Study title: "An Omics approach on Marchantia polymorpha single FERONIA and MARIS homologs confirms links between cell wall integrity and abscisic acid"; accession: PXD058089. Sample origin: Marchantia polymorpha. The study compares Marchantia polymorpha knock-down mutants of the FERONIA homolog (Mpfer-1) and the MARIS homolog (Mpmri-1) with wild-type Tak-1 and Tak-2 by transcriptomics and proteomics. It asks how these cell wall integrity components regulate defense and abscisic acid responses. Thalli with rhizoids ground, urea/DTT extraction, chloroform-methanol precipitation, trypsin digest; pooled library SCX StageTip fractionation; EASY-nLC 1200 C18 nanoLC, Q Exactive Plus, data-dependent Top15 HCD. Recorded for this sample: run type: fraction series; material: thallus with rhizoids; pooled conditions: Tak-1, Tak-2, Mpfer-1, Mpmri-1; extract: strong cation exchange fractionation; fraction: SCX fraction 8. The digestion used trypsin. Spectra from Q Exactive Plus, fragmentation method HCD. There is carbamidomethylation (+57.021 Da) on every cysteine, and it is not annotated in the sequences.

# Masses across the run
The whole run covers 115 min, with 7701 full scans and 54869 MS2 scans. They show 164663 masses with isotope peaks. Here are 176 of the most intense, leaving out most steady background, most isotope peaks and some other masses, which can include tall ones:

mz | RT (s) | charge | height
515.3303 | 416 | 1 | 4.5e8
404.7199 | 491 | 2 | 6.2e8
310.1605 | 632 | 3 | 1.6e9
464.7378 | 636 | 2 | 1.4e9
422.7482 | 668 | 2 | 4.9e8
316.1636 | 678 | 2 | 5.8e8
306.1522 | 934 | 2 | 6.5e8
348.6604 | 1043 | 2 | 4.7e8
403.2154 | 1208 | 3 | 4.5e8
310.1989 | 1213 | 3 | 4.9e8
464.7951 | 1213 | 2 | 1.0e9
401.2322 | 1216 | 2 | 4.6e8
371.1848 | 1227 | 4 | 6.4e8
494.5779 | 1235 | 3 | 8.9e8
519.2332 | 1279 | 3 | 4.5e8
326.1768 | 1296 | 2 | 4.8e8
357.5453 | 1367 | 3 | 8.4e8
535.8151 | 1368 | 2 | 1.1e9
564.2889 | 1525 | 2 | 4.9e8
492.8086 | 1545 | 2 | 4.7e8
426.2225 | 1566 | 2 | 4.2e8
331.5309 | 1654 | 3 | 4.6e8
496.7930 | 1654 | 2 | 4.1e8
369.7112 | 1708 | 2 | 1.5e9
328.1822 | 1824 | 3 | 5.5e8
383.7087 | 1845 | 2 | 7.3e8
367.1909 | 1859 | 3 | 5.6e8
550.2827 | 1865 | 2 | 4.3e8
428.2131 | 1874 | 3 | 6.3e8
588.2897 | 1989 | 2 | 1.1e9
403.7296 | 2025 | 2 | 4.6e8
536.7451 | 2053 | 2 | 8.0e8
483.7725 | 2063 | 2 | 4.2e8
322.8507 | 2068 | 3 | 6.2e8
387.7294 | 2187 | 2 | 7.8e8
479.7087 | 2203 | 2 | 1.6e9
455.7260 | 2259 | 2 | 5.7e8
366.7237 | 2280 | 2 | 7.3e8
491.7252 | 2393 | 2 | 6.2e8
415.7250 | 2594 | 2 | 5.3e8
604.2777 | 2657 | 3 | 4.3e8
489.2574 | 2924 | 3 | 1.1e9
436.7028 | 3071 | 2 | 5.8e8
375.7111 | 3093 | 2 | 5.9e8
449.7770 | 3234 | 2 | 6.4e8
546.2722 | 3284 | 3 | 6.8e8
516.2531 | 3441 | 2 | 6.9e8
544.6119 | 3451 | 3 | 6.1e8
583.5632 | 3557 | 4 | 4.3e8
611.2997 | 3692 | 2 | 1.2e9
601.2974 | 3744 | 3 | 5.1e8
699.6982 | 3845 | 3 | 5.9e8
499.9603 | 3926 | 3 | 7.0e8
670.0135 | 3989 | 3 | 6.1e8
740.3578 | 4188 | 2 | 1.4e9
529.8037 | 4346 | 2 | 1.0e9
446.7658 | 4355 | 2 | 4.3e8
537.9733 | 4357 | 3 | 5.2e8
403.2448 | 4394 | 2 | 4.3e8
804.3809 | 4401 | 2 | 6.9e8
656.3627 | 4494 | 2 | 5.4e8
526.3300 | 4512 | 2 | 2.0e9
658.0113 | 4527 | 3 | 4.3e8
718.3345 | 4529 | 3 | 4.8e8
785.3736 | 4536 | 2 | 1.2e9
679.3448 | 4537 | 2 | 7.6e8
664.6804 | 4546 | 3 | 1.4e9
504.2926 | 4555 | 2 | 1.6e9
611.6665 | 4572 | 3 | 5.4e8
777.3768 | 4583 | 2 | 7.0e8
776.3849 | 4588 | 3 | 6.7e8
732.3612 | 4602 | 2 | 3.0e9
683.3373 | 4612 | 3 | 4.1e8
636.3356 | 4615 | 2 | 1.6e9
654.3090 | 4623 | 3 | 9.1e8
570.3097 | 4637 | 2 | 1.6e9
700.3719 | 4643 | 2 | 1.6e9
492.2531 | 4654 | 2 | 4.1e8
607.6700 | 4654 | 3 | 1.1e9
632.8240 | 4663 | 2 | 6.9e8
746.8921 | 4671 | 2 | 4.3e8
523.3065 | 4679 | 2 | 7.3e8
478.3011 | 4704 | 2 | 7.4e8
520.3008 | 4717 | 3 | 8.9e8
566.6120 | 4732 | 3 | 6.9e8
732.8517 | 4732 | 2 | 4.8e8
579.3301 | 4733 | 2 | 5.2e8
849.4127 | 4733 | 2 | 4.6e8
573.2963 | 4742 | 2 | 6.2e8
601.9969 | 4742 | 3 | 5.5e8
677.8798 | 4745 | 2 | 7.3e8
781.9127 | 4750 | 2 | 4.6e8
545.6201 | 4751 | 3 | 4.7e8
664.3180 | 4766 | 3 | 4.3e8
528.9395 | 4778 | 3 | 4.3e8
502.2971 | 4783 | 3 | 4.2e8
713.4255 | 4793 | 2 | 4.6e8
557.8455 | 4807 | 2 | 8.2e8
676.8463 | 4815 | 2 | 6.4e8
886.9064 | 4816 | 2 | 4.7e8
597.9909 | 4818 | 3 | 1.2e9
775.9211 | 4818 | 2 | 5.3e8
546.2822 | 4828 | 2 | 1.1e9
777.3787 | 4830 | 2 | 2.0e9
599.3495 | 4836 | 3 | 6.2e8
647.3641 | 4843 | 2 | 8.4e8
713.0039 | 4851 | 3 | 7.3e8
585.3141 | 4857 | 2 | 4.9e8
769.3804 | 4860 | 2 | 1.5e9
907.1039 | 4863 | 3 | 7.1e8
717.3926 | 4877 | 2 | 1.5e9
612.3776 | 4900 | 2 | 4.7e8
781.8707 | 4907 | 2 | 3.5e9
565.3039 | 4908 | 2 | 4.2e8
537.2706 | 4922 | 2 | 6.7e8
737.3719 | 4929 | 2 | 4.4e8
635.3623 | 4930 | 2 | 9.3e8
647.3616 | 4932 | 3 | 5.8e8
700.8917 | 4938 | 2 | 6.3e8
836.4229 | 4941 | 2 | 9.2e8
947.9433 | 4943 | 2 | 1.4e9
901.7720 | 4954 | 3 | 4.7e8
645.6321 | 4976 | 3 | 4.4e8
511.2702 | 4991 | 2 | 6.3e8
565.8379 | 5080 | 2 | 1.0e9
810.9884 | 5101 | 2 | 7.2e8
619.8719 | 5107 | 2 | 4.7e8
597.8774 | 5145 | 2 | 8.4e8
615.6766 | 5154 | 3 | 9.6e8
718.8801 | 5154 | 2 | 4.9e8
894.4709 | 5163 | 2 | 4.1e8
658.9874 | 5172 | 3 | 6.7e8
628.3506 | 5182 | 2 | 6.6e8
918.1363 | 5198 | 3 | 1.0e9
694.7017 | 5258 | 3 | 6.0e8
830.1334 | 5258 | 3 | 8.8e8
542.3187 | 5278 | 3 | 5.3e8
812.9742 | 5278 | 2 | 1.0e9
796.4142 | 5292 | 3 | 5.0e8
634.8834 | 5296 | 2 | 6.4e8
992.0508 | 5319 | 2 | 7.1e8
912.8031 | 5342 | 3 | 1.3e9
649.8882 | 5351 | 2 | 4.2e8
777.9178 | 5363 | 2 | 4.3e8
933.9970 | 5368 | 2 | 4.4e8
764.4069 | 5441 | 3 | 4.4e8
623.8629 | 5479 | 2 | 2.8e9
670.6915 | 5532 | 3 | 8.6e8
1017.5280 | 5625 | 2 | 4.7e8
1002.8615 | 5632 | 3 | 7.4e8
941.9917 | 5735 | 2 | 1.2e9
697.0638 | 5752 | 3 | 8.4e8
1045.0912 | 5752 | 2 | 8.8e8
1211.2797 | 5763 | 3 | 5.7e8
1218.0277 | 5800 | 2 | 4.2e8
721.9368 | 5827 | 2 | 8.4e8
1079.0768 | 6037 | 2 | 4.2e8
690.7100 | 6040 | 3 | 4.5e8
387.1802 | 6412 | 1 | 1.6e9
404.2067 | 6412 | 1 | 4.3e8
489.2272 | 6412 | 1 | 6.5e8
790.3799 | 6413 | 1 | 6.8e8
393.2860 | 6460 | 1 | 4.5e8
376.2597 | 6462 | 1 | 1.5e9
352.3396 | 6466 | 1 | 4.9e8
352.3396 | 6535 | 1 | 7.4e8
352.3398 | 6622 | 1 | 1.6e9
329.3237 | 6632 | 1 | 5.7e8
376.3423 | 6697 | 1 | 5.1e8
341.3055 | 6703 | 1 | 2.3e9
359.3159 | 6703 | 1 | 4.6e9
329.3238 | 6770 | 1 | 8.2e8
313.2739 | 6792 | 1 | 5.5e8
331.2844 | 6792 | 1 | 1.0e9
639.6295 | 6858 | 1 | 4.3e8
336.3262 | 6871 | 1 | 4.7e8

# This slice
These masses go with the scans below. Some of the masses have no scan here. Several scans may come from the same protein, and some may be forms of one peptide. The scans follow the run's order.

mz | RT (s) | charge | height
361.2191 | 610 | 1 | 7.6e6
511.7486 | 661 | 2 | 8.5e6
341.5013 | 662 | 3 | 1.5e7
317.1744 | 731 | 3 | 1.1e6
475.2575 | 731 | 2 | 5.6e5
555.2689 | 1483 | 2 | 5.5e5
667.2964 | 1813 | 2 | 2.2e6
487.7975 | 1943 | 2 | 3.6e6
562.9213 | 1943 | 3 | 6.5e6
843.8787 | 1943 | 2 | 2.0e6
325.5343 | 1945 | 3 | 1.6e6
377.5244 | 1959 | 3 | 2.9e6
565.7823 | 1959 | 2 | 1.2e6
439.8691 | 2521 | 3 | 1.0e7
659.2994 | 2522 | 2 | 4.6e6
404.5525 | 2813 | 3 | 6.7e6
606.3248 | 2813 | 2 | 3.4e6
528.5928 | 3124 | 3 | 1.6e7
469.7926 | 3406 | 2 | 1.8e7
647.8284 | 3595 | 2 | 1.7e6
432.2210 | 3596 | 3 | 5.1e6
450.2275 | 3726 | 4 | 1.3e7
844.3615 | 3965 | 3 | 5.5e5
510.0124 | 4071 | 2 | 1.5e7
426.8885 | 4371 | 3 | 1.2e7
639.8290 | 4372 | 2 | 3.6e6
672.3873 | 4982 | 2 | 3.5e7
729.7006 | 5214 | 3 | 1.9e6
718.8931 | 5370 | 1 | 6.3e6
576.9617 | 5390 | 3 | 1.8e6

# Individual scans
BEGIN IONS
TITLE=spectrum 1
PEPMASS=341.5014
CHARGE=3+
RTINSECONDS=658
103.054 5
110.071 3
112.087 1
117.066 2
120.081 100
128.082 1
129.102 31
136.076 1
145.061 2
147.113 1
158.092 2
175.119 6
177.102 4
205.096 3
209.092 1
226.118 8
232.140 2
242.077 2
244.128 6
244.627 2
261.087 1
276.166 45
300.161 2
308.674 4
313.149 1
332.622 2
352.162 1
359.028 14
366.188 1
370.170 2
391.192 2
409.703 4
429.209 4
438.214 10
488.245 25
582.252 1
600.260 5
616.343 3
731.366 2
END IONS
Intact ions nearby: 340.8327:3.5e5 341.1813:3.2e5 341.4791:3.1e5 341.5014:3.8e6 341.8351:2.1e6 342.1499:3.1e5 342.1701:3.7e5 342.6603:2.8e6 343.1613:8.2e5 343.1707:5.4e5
Plausible peptides:
1. FGSDKPDTR (confidence 0.99)
Fragment matches: y1 +R (175.119); y2 +T (276.166); y3 +D (391.192); y4 +P (488.245); y4 2+ (244.627); y5 +K (616.343); y5 2+ (308.674); y6 +D (731.366); y6 2+ (366.188); y7 2+ +S (409.703); y8 2+ +G (438.214); b2 +FG (205.096); y1-NH3 (158.092); y5-NH3 2+ (300.161); y8-H2O 2+ (429.209); a2 (177.102); internal GS-CO (117.066); internal GS (145.061); internal DK (244.128); immonium R-NH3 (112.087); immonium F (120.081)

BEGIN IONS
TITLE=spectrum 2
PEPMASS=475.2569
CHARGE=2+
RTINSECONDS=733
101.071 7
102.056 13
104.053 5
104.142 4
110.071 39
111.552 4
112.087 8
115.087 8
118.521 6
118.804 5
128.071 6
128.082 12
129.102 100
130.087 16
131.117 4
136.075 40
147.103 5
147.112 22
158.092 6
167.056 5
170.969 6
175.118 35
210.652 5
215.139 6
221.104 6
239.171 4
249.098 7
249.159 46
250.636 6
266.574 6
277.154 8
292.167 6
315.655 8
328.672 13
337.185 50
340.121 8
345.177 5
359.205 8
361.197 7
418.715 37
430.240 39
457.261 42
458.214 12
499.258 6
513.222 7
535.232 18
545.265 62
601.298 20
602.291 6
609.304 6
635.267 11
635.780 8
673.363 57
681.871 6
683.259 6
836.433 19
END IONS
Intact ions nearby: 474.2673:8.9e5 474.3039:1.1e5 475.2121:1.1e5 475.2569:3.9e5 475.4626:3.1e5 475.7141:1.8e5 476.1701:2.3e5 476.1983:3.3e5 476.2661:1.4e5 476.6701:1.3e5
Plausible peptides:
1. IYKDAPSR (confidence 0.90)
Fragment matches: y1 +R (175.118); y3 +PS (359.205); y4 +A (430.240); y5 +D (545.265); y6 +K (673.363); y6 2+ (337.185); y7 +Y (836.433); y7 2+ (418.715); b2 +IY (277.154); y1-NH3 (158.092); y6-NH3 2+ (328.672); a2 (249.159); internal YK (292.167); immonium R-NH3 (112.087); immonium Y (136.075)

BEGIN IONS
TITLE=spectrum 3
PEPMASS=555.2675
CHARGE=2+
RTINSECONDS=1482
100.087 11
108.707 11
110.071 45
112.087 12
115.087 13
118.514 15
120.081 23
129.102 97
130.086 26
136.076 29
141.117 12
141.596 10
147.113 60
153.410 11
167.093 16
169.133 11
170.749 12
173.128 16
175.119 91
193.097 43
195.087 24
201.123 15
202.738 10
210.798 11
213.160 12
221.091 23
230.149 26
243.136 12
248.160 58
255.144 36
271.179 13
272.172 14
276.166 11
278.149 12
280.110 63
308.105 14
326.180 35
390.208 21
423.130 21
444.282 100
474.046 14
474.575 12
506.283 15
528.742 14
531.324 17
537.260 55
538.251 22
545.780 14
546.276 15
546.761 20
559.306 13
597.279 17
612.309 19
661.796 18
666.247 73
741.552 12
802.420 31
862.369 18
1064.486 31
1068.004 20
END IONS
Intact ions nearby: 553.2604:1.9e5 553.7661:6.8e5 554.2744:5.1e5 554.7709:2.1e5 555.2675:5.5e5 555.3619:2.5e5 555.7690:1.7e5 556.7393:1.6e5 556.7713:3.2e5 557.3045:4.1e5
Plausible peptides:
1. CFDKDPVTK (confidence 0.99)
Fragment matches: y1 +K (147.113); y2 +T (248.160); y4 +PV (444.282); y5 +D (559.306); y7 +DK (802.420); b2 +CF (308.105); b3 +D (423.130); b5 +KD (666.247); b7 +PV (862.369); y1-H2O (129.102); y1-NH3 (130.086); y2-H2O (230.149); a2 (280.110); parent-NH3 2+ (546.761); immonium F (120.081)

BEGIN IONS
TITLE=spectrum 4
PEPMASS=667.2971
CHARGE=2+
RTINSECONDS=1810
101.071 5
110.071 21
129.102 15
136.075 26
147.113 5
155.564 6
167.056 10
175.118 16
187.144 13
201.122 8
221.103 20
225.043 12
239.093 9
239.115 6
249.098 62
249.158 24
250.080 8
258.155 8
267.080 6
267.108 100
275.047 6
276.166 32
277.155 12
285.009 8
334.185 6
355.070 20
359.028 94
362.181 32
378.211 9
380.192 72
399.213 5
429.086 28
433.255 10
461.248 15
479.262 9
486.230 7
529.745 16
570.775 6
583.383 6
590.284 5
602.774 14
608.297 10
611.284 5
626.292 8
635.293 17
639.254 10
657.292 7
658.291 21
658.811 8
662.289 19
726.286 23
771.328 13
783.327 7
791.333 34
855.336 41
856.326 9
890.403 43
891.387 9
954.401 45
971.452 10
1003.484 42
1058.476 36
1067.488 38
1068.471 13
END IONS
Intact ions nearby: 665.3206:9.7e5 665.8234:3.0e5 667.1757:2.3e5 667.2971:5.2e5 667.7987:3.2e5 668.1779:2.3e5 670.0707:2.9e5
Plausible peptides:
1. EHLVESGMEM(+15.99)R (confidence 0.50)
2. EHLVESGM(+15.99)EMR (confidence 0.45)
These differ only in where the modification sits.
Fragment matches (first sequence): y1 +R (175.118); y5 (639.254); y6 +S (726.286); y7 +E (855.336); y8 +V (954.401); y9 +L (1067.488); y10 2+ +H (602.774); b2 +EH (267.108); b3 +L (380.192); b4 +V (479.262); b5 +E (608.297); y2-CH4SO (258.155); y6-CH4SO (662.289); y7-CH4SO (791.333); y8-CH4SO (890.403); y9-CH4SO (1003.484); y10-CH4SO 2+ (570.775); b2-H2O (249.098); b3-H2O (362.181); b4-H2O (461.248); b5-H2O (590.284); a2 (239.115); parent-CH4SO 2+ (635.293); parent-H2O 2+ (658.291); immonium H (110.071)

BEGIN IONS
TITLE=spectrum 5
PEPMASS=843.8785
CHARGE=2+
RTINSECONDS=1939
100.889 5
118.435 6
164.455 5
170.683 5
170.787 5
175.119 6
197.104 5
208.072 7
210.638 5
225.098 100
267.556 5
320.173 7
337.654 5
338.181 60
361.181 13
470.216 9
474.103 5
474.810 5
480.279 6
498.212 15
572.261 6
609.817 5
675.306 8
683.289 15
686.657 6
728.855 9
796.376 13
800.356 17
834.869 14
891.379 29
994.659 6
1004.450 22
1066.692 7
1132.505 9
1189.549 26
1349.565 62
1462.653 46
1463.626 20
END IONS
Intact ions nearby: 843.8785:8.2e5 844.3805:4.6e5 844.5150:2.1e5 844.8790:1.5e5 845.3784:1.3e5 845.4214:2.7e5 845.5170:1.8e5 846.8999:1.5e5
Plausible peptides:
1. SHLCGQLSEANEGER (confidence 0.99)
Fragment matches: y1 +R (175.119); y3 +GE (361.181); y6 +ANE (675.306); y8 +SE (891.379); y9 +L (1004.450); y10 +Q (1132.505); y11 +G (1189.549); y12 +C (1349.565); y13 +L (1462.653); y14 2+ +H (800.356); b2 +SH (225.098); b3 +L (338.181); b4 +C (498.212); b6 +GQ (683.289); b7 +L (796.376); b3-H2O (320.173); a2 (197.104); a4 (470.216); parent-H2O 2+ (834.869)

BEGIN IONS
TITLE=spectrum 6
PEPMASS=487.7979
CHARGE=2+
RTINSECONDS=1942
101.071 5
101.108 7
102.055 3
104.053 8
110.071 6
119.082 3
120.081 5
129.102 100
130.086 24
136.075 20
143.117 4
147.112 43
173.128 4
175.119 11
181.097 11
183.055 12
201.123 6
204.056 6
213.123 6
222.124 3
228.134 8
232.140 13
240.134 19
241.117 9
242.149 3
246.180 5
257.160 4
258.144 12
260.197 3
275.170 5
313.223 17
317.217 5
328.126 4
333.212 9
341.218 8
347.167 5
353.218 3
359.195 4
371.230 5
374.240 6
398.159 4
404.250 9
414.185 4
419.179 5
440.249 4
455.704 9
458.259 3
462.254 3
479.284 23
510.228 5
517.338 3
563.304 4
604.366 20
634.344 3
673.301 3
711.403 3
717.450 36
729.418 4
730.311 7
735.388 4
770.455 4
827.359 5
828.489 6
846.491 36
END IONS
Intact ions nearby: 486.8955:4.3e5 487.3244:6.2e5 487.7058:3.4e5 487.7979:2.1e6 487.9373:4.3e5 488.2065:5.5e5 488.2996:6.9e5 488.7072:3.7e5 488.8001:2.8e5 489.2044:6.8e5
Plausible peptides:
1. KEISIASVK (confidence 0.99)
Fragment matches: y1 +K (147.112); y2 +V (246.180); y3 +S (333.212); y4 +A (404.250); y5 +I (517.338); y6 +S (604.366); y7 +I (717.450); y8 +E (846.491); b2 +KE (258.144); b3 +I (371.230); b4 +S (458.259); b7 +IAS (729.418); b8 +V (828.489); y1-H2O (129.102); y1-NH3 (130.086); b2-H2O (240.134); b2-NH3 (241.117); b3-H2O (353.218); b4-H2O (440.249); b7-H2O (711.403); a1 (101.108); parent-NH3 2+ (479.284); internal IS-CO (173.128); internal IS (201.123); internal SIAS (359.195); immonium E (102.055)

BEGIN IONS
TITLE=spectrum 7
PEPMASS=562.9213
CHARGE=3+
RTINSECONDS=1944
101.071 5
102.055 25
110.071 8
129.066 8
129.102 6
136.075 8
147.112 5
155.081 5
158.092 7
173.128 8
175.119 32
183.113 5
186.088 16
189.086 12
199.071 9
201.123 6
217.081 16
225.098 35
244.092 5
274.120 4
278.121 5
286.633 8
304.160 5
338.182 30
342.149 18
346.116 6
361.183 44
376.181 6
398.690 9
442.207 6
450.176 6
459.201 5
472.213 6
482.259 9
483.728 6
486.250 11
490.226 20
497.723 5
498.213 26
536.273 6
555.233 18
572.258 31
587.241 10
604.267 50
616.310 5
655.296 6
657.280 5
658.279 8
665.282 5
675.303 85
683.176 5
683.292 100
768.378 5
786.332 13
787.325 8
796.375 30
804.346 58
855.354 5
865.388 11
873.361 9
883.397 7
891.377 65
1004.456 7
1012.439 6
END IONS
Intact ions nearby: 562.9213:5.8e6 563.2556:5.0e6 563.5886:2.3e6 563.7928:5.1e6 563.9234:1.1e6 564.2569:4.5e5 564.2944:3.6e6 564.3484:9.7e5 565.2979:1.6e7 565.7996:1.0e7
The same neutral mass as scan 5, at another charge and at about the same time. The peaks in common include scan 5's b4, b6, b7, y1, y3, y6, y8 and y9.
Plausible peptides:
1. SHLCGQLSEANEGER (confidence 0.99)
Fragment matches: y1 +R (175.119); y2 +E (304.160); y3 +G (361.183); y4 +E (490.226); y5 +N (604.267); y6 +A (675.303); y7 +E (804.346); y8 +S (891.377); y9 +L (1004.456); b2 +SH (225.098); b3 +L (338.182); b4 +C (498.213); b5 +G (555.233); b5 2+ (278.121); b6 +Q (683.292); b6 2+ (342.149); b7 +L (796.375); b7 2+ (398.690); b8 2+ +S (442.207); y1-NH3 (158.092); y4-H2O (472.213); y5-NH3 (587.241); y6-NH3 (658.279); y7-H2O (786.332); y7-NH3 (787.325); y8-H2O (873.361); b6-H2O (665.282); b8-H2O (865.388); b9-H2O 2+ (497.723); a6 (655.296); a7 (768.378); internal LS-CO (173.128); internal LS-H2O (183.113); internal GQ (186.088); internal SE-CO (189.086); internal SE-H2O (199.071); internal LS (201.123); internal SE (217.081); internal NE (244.092); internal LC (274.120); internal CGQ (346.116); internal LCGQ (459.201); immonium Q (101.071); immonium E (102.055); immonium H (110.071)

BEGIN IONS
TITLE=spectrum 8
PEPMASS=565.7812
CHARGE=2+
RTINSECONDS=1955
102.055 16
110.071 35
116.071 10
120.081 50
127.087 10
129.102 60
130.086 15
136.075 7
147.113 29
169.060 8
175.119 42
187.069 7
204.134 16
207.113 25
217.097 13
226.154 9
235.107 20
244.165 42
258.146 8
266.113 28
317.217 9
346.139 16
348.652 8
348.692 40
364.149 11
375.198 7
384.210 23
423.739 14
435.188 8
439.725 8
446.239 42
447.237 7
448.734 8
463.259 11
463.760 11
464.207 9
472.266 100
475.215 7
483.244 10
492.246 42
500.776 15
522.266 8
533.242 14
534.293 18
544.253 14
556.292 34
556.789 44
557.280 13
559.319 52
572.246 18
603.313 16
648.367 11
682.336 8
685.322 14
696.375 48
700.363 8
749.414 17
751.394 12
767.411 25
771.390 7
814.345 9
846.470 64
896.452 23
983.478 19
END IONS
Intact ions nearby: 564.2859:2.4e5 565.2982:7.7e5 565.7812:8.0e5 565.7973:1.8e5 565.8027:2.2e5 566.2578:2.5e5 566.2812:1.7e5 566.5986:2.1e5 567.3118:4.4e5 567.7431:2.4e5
Plausible peptides:
1. FSEAHLAAER (confidence 0.99)
Fragment matches: y1 +R (175.119); y3 +AE (375.198); y4 +A (446.239); y5 +L (559.319); y6 +H (696.375); y6 2+ (348.692); y7 +A (767.411); y7 2+ (384.210); y8 +E (896.452); y8 2+ (448.734); y9 +S (983.478); y9 2+ (492.246); b2 +FS (235.107); b3 +E (364.149); b4 +A (435.188); b5 +H (572.246); b6 +L (685.322); y7-H2O (749.414); y8-H2O 2+ (439.725); y9-H2O 2+ (483.244); b2-H2O (217.097); b3-H2O (346.139); a2 (207.113); a5 (544.253); immonium E (102.055); immonium H (110.071); immonium F (120.081)

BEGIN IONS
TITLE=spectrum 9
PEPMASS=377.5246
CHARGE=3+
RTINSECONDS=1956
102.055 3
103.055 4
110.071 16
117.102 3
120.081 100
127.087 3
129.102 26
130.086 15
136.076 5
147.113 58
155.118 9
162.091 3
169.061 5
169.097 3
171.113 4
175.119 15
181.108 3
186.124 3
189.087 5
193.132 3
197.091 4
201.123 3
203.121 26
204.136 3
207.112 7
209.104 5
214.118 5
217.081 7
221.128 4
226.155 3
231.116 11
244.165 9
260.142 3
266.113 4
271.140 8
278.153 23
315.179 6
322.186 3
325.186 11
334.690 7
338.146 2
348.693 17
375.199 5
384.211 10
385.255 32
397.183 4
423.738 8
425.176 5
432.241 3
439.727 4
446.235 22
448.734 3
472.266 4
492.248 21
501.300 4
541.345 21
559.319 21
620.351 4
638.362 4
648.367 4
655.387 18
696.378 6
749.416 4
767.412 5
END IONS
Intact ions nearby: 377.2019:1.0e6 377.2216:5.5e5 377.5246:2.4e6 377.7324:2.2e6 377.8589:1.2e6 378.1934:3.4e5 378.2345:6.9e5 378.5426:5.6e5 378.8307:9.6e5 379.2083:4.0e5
The same neutral mass as scan 8, in a different charge state and at about the same time. The peaks in common include scan 8's y4, y5, y6, y6 2+, y7, y7 2+, y8 2+ and y9 2+.
Plausible peptides:
1. FSEAHLAAER (confidence 0.99)
Fragment matches: y1 +R (175.119); y3 +AE (375.199); y4 +A (446.235); y5 +L (559.319); y6 +H (696.378); y6 2+ (348.693); y7 +A (767.412); y7 2+ (384.211); y8 2+ +E (448.734); y9 2+ +S (492.248); y8-H2O 2+ (439.727); a2 (207.112); internal AHL (322.186); internal EAH (338.146); internal SEAH (425.176); immonium E (102.055); immonium H (110.071); immonium F (120.081)

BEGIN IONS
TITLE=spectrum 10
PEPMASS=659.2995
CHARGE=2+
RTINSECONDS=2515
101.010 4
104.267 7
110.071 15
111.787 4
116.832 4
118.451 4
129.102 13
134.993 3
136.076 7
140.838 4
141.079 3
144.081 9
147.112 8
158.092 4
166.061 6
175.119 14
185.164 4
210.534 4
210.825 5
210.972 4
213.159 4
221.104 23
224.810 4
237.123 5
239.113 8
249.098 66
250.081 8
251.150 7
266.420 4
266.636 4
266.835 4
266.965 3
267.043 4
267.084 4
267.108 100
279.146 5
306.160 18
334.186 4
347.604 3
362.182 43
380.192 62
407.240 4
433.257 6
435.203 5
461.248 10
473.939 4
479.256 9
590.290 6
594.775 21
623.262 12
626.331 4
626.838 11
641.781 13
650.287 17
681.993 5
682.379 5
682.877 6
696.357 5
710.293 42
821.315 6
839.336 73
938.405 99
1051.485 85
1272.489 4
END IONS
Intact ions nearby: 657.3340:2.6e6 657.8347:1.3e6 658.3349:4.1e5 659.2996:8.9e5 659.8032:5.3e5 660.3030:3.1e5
Plausible peptides:
1. EHLVESGMEMR (confidence 0.99)
Fragment matches: y1 +R (175.119); y2 +M (306.160); y3 +E (435.203); y5 +GM (623.262); y6 +S (710.293); y7 +E (839.336); y8 +V (938.405); y9 +L (1051.485); y10 2+ +H (594.775); b2 +EH (267.108); b3 +L (380.192); b4 +V (479.256); y1-NH3 (158.092); b2-H2O (249.098); b3-H2O (362.182); b4-H2O (461.248); b5-H2O (590.290); a2 (239.113); parent-H2O 2+ (650.287); internal LV-CO (185.164); internal LV (213.159); internal HL (251.150); immonium H (110.071)

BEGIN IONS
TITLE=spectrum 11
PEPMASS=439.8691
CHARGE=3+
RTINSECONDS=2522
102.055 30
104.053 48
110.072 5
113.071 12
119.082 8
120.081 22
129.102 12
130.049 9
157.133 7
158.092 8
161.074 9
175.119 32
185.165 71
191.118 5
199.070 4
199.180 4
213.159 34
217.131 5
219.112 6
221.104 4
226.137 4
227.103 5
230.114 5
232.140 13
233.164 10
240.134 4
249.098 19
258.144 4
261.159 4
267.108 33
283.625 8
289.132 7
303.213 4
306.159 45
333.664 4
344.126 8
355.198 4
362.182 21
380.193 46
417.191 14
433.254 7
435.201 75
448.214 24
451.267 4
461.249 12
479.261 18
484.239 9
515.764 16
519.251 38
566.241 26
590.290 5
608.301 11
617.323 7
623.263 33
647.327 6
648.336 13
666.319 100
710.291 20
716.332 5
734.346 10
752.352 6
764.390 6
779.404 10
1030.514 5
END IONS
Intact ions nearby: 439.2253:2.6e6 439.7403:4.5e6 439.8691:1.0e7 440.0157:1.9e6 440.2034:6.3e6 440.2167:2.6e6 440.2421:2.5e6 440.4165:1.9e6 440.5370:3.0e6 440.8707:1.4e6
Same neutral mass as scan 10, in a different charge state and at about the same time. The peaks in common include that scan's b2, b3, b4, y1, y2, y3, y5 and y6.
Plausible peptides:
1. EHLVESGMEMR (confidence 0.99)
Fragment matches: y1 +R (175.119); y2 +M (306.159); y3 +E (435.201); y4 +M (566.241); y4 2+ (283.625); y5 +G (623.263); y6 +S (710.291); b2 +EH (267.108); b3 +L (380.193); b4 +V (479.261); b4 2+ (240.134); b5 +E (608.301); b7 +SG (752.352); y1-NH3 (158.092); y2-NH3 (289.132); y3-H2O (417.191); b2-H2O (249.098); b3-H2O (362.182); b4-H2O (461.249); b5-H2O (590.290); b7-H2O (734.346); a1 (102.055); a4 (451.267); internal LV-CO (185.165); internal LV (213.159); immonium M (104.053); immonium H (110.072)

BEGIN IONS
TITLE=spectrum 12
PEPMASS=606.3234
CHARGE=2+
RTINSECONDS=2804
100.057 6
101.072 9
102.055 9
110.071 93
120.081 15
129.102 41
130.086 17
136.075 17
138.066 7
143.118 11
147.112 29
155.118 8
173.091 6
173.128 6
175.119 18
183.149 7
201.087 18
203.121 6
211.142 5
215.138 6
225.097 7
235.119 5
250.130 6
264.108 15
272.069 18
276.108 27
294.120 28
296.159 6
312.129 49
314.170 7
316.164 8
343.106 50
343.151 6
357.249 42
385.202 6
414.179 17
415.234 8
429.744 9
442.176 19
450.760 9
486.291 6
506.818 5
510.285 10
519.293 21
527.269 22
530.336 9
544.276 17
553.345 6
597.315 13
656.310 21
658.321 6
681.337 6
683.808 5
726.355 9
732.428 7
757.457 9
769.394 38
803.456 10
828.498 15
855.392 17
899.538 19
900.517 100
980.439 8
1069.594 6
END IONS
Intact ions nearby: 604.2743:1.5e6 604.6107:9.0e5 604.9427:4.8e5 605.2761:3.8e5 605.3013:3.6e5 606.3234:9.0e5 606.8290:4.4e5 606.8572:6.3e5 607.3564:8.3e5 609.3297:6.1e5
Plausible peptides:
1. SSHPAFVEPLK (confidence 0.99)
Fragment matches: y1 +K (147.112); y3 +PL (357.249); y4 +E (486.291); y6 +FV (732.428); y7 +A (803.456); y8 +P (900.517); y8 2+ (450.760); y9 2+ +H (519.293); b3 +SSH (312.129); b7 (726.355); b8 +E (855.392); y1-H2O (129.102); y1-NH3 (130.086); y9-H2O 2+ (510.285); b3-H2O (294.120); parent-H2O 2+ (597.315); internal PL-CO (183.149); internal PL (211.142); internal SH (225.097); internal HP (235.119); internal PAF (316.164); internal PAFV (415.234); internal PAFVE (544.276); immonium E (102.055); immonium H (110.071); immonium F (120.081)
Looks chimeric with: EAIAANIINRK/2 at m/z 606.86, with b2 (201.087); b3 (314.170); y4 (530.336); y7 (828.498); y8 (899.538)

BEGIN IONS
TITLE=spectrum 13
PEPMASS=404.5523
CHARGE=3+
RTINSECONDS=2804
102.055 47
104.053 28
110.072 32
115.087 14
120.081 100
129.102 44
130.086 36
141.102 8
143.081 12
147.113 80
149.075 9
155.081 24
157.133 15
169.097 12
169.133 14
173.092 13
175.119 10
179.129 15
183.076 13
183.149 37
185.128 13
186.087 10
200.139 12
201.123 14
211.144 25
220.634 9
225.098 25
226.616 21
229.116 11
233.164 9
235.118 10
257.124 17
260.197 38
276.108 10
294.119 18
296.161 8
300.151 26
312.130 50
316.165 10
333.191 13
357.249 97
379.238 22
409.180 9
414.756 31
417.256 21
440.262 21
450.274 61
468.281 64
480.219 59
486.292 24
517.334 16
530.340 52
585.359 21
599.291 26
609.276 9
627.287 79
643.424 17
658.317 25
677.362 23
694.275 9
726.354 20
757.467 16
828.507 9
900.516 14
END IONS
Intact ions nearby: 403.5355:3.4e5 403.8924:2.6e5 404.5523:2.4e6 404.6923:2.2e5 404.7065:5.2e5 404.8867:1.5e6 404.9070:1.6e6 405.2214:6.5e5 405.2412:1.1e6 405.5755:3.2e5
The same neutral mass as scan 12, in a different charge state and at about the same time. Shared peaks include scan 12's b3, b7, y1, y3, y4 and y8.
Plausible peptides:
1. SSHPAFVEPLK (confidence 0.99)
Fragment matches: y1 +K (147.113); y2 +L (260.197); y3 +P (357.249); y3 2+ (179.129); y4 +E (486.292); y5 +V (585.359); y8 +PAF (900.516); b3 +SSH (312.130); b4 +P (409.180); b5 +A (480.219); b6 +F (627.287); b7 +V (726.354); y1-H2O (129.102); y1-NH3 (130.086); y4-H2O (468.281); b3-H2O (294.119); b6-H2O (609.276); a6 (599.291); internal PA-CO (141.102); internal PA (169.097); internal PL-CO (183.149); internal VE-CO (201.123); internal PL (211.144); internal SH (225.098); internal VE (229.116); internal HP (235.118); internal PAF (316.165); immonium E (102.055); immonium H (110.072); immonium F (120.081)

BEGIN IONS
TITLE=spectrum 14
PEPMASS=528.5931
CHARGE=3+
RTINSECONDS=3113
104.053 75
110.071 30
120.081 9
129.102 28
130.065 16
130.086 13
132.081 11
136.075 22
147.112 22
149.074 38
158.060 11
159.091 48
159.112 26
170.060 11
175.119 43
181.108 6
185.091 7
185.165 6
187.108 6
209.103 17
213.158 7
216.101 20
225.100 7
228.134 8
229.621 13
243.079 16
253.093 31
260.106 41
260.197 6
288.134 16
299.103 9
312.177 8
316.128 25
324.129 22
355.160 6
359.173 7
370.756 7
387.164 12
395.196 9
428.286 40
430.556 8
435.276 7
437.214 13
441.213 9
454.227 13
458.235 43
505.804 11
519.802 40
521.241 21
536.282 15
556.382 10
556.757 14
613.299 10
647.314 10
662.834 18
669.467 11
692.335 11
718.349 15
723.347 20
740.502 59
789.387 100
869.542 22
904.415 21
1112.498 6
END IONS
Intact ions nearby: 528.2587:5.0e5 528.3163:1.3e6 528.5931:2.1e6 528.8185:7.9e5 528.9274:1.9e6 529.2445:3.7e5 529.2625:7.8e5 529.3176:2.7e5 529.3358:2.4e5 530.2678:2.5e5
Plausible peptides: unknown
A peptide near this m/z would explain some peaks: WEALKPALK/2 at m/z 528.32, with y1 (147.112); y2 (260.197); b2 (316.128); b3 (387.164); y4 (428.286); y5 (556.382); y6 (669.467); y7 (740.502); y8 (869.542)

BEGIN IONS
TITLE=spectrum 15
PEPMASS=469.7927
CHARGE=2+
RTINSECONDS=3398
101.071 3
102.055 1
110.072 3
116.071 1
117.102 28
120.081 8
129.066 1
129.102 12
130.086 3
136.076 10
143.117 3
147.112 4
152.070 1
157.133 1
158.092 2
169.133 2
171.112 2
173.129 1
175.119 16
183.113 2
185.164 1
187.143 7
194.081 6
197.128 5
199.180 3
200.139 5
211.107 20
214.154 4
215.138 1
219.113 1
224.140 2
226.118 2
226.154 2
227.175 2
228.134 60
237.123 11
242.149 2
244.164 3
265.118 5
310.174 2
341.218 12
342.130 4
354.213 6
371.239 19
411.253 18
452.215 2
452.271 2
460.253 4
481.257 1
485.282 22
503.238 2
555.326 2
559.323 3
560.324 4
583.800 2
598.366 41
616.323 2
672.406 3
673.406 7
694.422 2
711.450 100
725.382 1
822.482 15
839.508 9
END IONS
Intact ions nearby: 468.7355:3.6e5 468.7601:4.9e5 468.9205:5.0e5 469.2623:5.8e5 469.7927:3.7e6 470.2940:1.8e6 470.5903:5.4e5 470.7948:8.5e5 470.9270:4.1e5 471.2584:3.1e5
Plausible peptides:
1. VQLLNPVR (confidence 0.99)
Fragment matches: y1 +R (175.119); y3 +PV (371.239); y4 +N (485.282); y5 +L (598.366); y6 +L (711.450); y7 +Q (839.508); b2 +VQ (228.134); b3 +L (341.218); y1-NH3 (158.092); y3-NH3 (354.213); y6-NH3 (694.422); y7-NH3 (822.482); b2-NH3 (211.107); a2 (200.139); internal PV-CO (169.133); internal PV (197.128); internal LL-CO (199.180); internal QL-CO (214.154); internal LL (227.175); internal QL (242.149); immonium Q (101.071)

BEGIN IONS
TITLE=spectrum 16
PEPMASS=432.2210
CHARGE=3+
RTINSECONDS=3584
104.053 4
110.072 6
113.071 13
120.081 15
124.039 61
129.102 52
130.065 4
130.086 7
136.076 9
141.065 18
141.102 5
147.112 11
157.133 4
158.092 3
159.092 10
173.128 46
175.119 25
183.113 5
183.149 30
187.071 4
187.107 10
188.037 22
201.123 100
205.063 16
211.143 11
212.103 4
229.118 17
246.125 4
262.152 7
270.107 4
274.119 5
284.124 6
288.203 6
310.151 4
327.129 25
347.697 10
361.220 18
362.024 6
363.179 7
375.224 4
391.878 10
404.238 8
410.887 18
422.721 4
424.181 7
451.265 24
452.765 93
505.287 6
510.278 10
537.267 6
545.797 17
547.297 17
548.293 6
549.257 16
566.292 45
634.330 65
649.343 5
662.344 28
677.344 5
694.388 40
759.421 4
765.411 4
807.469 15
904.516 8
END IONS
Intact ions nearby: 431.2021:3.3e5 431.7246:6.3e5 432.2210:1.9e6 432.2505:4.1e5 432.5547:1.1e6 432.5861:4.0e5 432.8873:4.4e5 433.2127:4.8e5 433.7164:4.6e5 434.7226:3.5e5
Plausible peptides:
1. GM(+15.99)ADPLKDYIR (confidence 0.99)
Fragment matches: y1 +R (175.119); y2 +I (288.203); y3 +Y (451.265); y4 +D (566.292); y5 +K (694.388); y5 2+ (347.697); y6 +L (807.469); y6 2+ (404.238); y7 +P (904.516); y7 2+ (452.765); y8 2+ +D (510.278); y9 2+ +A (545.797); b2 +GM(+15.99) (205.063); y1-NH3 (158.092); b2-CH4SO (141.065); b3-CH4SO (212.103); b4-CH4SO (327.129); b5-CH4SO (424.181); b6-CH4SO (537.267); parent-CH4SO 3+ (410.887); internal ADP (284.124); immonium M (104.053); immonium Y (136.076)

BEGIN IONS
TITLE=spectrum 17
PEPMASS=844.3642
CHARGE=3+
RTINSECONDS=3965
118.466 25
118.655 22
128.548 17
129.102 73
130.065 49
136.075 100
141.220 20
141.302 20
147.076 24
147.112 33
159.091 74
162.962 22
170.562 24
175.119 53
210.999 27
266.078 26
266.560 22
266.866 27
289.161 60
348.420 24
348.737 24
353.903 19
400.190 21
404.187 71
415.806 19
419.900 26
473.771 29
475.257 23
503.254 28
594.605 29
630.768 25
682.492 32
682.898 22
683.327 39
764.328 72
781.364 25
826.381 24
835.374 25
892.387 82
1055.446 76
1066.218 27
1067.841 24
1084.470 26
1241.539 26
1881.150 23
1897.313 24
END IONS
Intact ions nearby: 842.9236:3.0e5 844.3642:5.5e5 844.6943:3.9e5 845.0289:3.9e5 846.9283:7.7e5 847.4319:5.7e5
Plausible peptides:
1. CSKPGPNGEEYAWYQCTVN(+0.98)GGR (confidence 0.90)
Fragment matches: y1 +R (175.119); y3 +GG (289.161); y4 +N(+0.98) (404.187); y5 +V (503.254); y7 +CT (764.328); y8 +Q (892.387); y9 +Y (1055.446); y10 +W (1241.539); immonium Y (136.075); immonium W (159.091)

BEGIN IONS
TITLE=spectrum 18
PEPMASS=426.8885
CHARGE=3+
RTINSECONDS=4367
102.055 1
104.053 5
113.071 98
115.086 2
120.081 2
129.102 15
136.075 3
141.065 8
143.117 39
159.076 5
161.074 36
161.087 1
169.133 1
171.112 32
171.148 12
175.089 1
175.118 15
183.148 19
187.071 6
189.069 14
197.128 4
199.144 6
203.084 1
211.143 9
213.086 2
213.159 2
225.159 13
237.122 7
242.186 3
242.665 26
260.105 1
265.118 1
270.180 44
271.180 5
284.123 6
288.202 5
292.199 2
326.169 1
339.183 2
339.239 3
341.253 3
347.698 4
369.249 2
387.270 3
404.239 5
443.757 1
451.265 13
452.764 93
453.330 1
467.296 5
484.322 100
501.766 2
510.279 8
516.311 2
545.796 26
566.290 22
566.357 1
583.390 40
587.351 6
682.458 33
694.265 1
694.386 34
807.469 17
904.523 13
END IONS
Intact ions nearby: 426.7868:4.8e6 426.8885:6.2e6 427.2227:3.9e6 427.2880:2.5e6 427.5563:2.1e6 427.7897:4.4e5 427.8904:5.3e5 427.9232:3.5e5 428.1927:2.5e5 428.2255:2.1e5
Against scan 16, the neutral mass is about 16.00 Da lighter. Shared peaks include scan 16's y5, y5 2+, y6, y6 2+, y7, y7 2+, y8 2+ and y9 2+. Shifted by that mass: scan 16's b2 to 189.069.
Plausible peptides:
1. GMADPLKDYIR (confidence 0.99)
Fragment matches: y1 +R (175.118); y2 +I (288.202); y3 +Y (451.265); y4 +D (566.290); y5 +K (694.386); y5 2+ (347.698); y6 +L (807.469); y6 2+ (404.239); y7 +P (904.523); y7 2+ (452.764); y8 2+ +D (510.279); y9 2+ +A (545.796); b2 +GM (189.069); b3 +A (260.105); y5-NH3 2+ (339.183); y7-H2O 2+ (443.757); y8-NH3 2+ (501.766); a2 (161.074); internal ADP (284.123); internal DPL (326.169); internal PLK (339.239); immonium M (104.053); immonium Y (136.075)
Looks chimeric with: GLVVPVIR/2 at m/z 426.79, with b2 (171.112); b3 (270.180); b4 (369.249); y3 (387.270); y4 (484.322); y5 (583.390); y6 (682.458)

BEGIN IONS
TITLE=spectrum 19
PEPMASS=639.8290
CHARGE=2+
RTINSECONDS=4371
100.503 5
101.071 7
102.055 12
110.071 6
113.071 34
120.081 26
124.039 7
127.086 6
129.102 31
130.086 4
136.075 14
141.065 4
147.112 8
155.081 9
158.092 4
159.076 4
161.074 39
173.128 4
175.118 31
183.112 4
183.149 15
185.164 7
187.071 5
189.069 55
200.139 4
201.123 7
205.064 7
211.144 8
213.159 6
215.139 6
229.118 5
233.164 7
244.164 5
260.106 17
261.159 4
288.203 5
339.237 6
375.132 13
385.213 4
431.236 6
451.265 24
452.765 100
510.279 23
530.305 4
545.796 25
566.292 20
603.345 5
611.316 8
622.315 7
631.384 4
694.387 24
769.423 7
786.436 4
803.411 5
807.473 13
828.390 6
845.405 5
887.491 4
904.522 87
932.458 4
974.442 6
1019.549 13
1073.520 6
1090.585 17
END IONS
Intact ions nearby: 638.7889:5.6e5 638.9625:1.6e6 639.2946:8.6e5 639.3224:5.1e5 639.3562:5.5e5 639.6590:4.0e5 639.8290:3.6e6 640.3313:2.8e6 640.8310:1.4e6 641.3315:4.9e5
The same neutral mass as scan 18, at another charge and at about the same time. Shared peaks include that scan's y3, y4, y5, y6, y7, y7 2+, y8 2+ and y9 2+.
Plausible peptides:
1. GMADPLKDYIR (confidence 0.99)
Fragment matches: y1 +R (175.118); y2 +I (288.203); y3 +Y (451.265); y4 +D (566.292); y5 +K (694.387); y6 +L (807.473); y7 +P (904.522); y7 2+ (452.765); y8 +D (1019.549); y8 2+ (510.279); y9 +A (1090.585); y9 2+ (545.796); y10 2+ +M (611.316); b2 +GM (189.069); b3 +A (260.106); b4 +D (375.132); b8 (828.390); y1-NH3 (158.092); y7-NH3 (887.491); a2 (161.074); internal AD-CO (159.076); internal PL-CO (183.149); internal AD (187.071); internal PL (211.144); internal PLK (339.237); immonium Y (136.075)

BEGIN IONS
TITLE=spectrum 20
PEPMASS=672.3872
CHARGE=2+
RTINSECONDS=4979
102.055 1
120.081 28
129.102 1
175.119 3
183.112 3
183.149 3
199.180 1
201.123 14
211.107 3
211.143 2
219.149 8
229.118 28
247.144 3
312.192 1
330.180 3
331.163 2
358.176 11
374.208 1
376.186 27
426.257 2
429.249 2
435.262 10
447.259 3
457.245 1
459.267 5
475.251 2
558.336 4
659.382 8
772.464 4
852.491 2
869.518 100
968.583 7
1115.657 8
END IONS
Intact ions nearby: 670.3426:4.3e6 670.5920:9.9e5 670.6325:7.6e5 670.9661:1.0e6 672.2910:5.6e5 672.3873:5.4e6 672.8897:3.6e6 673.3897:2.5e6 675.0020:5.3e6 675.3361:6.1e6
Plausible peptides:
1. EVFVPLTVGGGIR (confidence 0.99)
Fragment matches: y1 +R (175.119); y5 (459.267); y6 +V (558.336); y7 +T (659.382); y8 +L (772.464); y9 +P (869.518); y9 2+ (435.262); y10 +V (968.583); y11 +F (1115.657); b2 +EV (229.118); b3 +F (376.186); b4 +V (475.251); y9-NH3 (852.491); y9-H2O 2+ (426.257); b2-H2O (211.107); b3-H2O (358.176); b4-H2O (457.245); a1 (102.055); a2 (201.123); a4 (447.259); internal PL-CO (183.149); internal PL (211.143); internal VF-CO (219.149); internal VF (247.144); internal PLT (312.192); immonium F (120.081)

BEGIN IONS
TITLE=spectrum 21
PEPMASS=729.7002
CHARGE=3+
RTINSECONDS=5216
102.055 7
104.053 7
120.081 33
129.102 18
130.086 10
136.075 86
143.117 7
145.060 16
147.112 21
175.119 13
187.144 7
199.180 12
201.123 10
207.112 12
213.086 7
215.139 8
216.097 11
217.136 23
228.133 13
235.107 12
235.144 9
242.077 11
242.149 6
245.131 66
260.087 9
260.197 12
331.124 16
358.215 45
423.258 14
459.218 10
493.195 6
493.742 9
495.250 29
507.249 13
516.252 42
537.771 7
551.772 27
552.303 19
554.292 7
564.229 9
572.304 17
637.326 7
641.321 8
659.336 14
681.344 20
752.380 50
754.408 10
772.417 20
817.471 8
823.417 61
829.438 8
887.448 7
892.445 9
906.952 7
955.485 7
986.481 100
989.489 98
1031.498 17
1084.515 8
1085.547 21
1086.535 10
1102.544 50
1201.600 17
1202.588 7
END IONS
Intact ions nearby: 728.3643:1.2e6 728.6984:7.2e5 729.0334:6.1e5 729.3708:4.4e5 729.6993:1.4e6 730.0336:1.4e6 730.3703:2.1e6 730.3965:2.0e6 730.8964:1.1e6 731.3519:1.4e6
Plausible peptides:
1. SGADKISIGSDAVYAAEEYLK (confidence 0.99)
Fragment matches: y1 +K (147.112); y2 +L (260.197); y3 +Y (423.258); y4 +E (552.303); y5 +E (681.344); y6 +A (752.380); y7 +A (823.417); y8 +Y (986.481); y8 2+ (493.742); y9 +V (1085.547); b2 +SG (145.060); b3 +A (216.097); b4 +D (331.124); b5 +K (459.218); b6 +I (572.304); b7 +S (659.336); b8 +I (772.417); b9 +G (829.438); b11 +SD (1031.498); b11 2+ (516.252); b12 +A (1102.544); b12 2+ (551.772); b13 +V (1201.600); y1-H2O (129.102); y1-NH3 (130.086); b6-H2O (554.292); b7-H2O (641.321); b8-H2O (754.408); b11-H2O 2+ (507.249); b12-H2O (1084.515); internal IS (201.123); internal YA-CO (207.112); internal YA (235.107); internal GSD-H2O (242.077); internal GSD (260.087); internal AEEY (493.195); immonium E (102.055); immonium Y (136.075)

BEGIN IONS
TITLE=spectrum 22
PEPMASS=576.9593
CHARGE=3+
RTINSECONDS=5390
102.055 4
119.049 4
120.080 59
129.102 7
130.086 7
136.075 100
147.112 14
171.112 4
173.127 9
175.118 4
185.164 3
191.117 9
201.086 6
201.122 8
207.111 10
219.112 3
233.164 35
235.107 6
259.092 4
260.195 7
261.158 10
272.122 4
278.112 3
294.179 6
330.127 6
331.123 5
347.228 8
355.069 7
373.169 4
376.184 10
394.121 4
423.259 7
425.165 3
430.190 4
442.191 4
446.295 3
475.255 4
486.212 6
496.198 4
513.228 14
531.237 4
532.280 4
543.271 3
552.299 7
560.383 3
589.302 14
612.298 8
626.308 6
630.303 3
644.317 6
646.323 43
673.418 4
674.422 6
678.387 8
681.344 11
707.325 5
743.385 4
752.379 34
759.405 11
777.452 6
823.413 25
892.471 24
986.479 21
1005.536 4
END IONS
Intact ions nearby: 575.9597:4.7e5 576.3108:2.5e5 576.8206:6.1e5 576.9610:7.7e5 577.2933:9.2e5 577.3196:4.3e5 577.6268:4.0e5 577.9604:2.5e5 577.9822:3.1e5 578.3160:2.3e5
Against scan 21, the neutral mass is about 458.22 Da lighter. The peaks in common include that scan's y1, y2, y3, y4, y5, y6, y7 and y8. Shifted by that mass: that scan's b12 to 644.317 (b7 here), b13 to 743.385 (b8 here).
Plausible peptides:
1. ISIGSDAVYAAEEYLK (confidence 0.99)
Fragment matches: y1 +K (147.112); y2 +L (260.195); y3 +Y (423.259); y4 +E (552.299); y5 +E (681.344); y6 +A (752.379); y7 +A (823.413); y8 +Y (986.479); y9 2+ +V (543.271); b2 +IS (201.122); b7 (644.317); b8 +V (743.385); y1-H2O (129.102); y1-NH3 (130.086); b7-H2O (626.308); a2 (173.127); internal AAE (272.122); internal AEE (330.127); internal GSDA (331.123); internal IGSD (373.169); immonium E (102.055); immonium Y (136.075)

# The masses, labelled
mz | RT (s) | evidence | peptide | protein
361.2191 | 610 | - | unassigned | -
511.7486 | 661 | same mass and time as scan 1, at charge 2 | FGSDKPDTR | Aminoacyl-transfer RNA synthetases class-II family profile domain-containing protein (A0A176WL36)
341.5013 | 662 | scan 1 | FGSDKPDTR | Aminoacyl-transfer RNA synthetases class-II family profile domain-containing protein (A0A176WL36)
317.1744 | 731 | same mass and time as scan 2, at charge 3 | IYKDAPSR | glucose-6-phosphate 1-epimerase (A0AAF6BTU5)
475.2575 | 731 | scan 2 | IYKDAPSR | glucose-6-phosphate 1-epimerase (A0AAF6BTU5)
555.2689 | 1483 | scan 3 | CFDKDPVTK | glucose-6-phosphate 1-epimerase (A0AAF6BTU5)
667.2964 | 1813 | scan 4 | EHLVESGMEM(+15.99)R (site uncertain) | Imidazole glycerol phosphate synthase hisHF (A0A176W7H7)
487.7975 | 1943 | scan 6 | KEISIASVK | Imidazole glycerol phosphate synthase hisHF (A0A176W7H7)
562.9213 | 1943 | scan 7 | SHLCGQLSEANEGER | Aminoacyl-transfer RNA synthetases class-II family profile domain-containing protein (A0A176WL36)
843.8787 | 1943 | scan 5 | SHLCGQLSEANEGER | Aminoacyl-transfer RNA synthetases class-II family profile domain-containing protein (A0A176WL36)
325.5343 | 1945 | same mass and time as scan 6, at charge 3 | KEISIASVK | Imidazole glycerol phosphate synthase hisHF (A0A176W7H7)
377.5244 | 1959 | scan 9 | FSEAHLAAER | Aminoacyl-transfer RNA synthetases class-II family profile domain-containing protein (A0A176WL36)
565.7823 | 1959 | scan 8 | FSEAHLAAER | Aminoacyl-transfer RNA synthetases class-II family profile domain-containing protein (A0A176WL36)
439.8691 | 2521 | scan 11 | EHLVESGMEMR | Imidazole glycerol phosphate synthase hisHF (A0A176W7H7)
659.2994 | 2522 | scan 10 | EHLVESGMEMR | Imidazole glycerol phosphate synthase hisHF (A0A176W7H7)
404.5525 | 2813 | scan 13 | SSHPAFVEPLK | Aminoacyl-transfer RNA synthetases class-II family profile domain-containing protein (A0A176WL36)
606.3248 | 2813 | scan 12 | SSHPAFVEPLK | Aminoacyl-transfer RNA synthetases class-II family profile domain-containing protein (A0A176WL36)
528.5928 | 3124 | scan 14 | unassigned | -
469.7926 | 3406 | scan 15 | VQLLNPVR | Aminoacyl-transfer RNA synthetases class-II family profile domain-containing protein (A0A176WL36)
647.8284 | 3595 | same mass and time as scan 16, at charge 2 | GM(+15.99)ADPLKDYIR | Imidazole glycerol phosphate synthase hisHF (A0A176W7H7)
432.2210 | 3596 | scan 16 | GM(+15.99)ADPLKDYIR | Imidazole glycerol phosphate synthase hisHF (A0A176W7H7)
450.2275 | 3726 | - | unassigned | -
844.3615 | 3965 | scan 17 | CSKPGPNGEEYAWYQCTVN(+0.98)GGR | Imidazole glycerol phosphate synthase hisHF (A0A176W7H7)
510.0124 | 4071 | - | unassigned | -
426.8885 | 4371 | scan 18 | GMADPLKDYIR | Imidazole glycerol phosphate synthase hisHF (A0A176W7H7)
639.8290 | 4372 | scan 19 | GMADPLKDYIR | Imidazole glycerol phosphate synthase hisHF (A0A176W7H7)
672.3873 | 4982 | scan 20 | EVFVPLTVGGGIR | Imidazole glycerol phosphate synthase hisHF (A0A176W7H7)
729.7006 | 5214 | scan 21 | SGADKISIGSDAVYAAEEYLK | Imidazole glycerol phosphate synthase hisHF (A0A176W7H7)
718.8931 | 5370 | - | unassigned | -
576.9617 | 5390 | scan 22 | ISIGSDAVYAAEEYLK | Imidazole glycerol phosphate synthase hisHF (A0A176W7H7)

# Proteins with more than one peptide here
- Scans 1, 5, 7, 8, 9, 12, 13 and 15: 5 peptides of Aminoacyl-transfer RNA synthetases class-II family profile domain-containing protein (AXG93_1913s1870, A0A176WL36). These scans cover residues 91-105, 142-151, 188-195, 377-385 and 400-410 of its 685 residues.
- Scans 2 and 3: 2 peptides of glucose-6-phosphate 1-epimerase (Mp_6g19520, A0AAF6BTU5). These scans cover residues 237-245 and 266-273 of its 340 residues.
- Scans 4, 6, 10, 11, 16, 17, 18, 19, 20, 21 and 22: 7 peptides of Imidazole glycerol phosphate synthase hisHF (AXG93_2175s1650, A0A176W7H7). These scans cover residues 120-130, 372-384, 406-426, 472-493 and 578-597 of its 599 residues.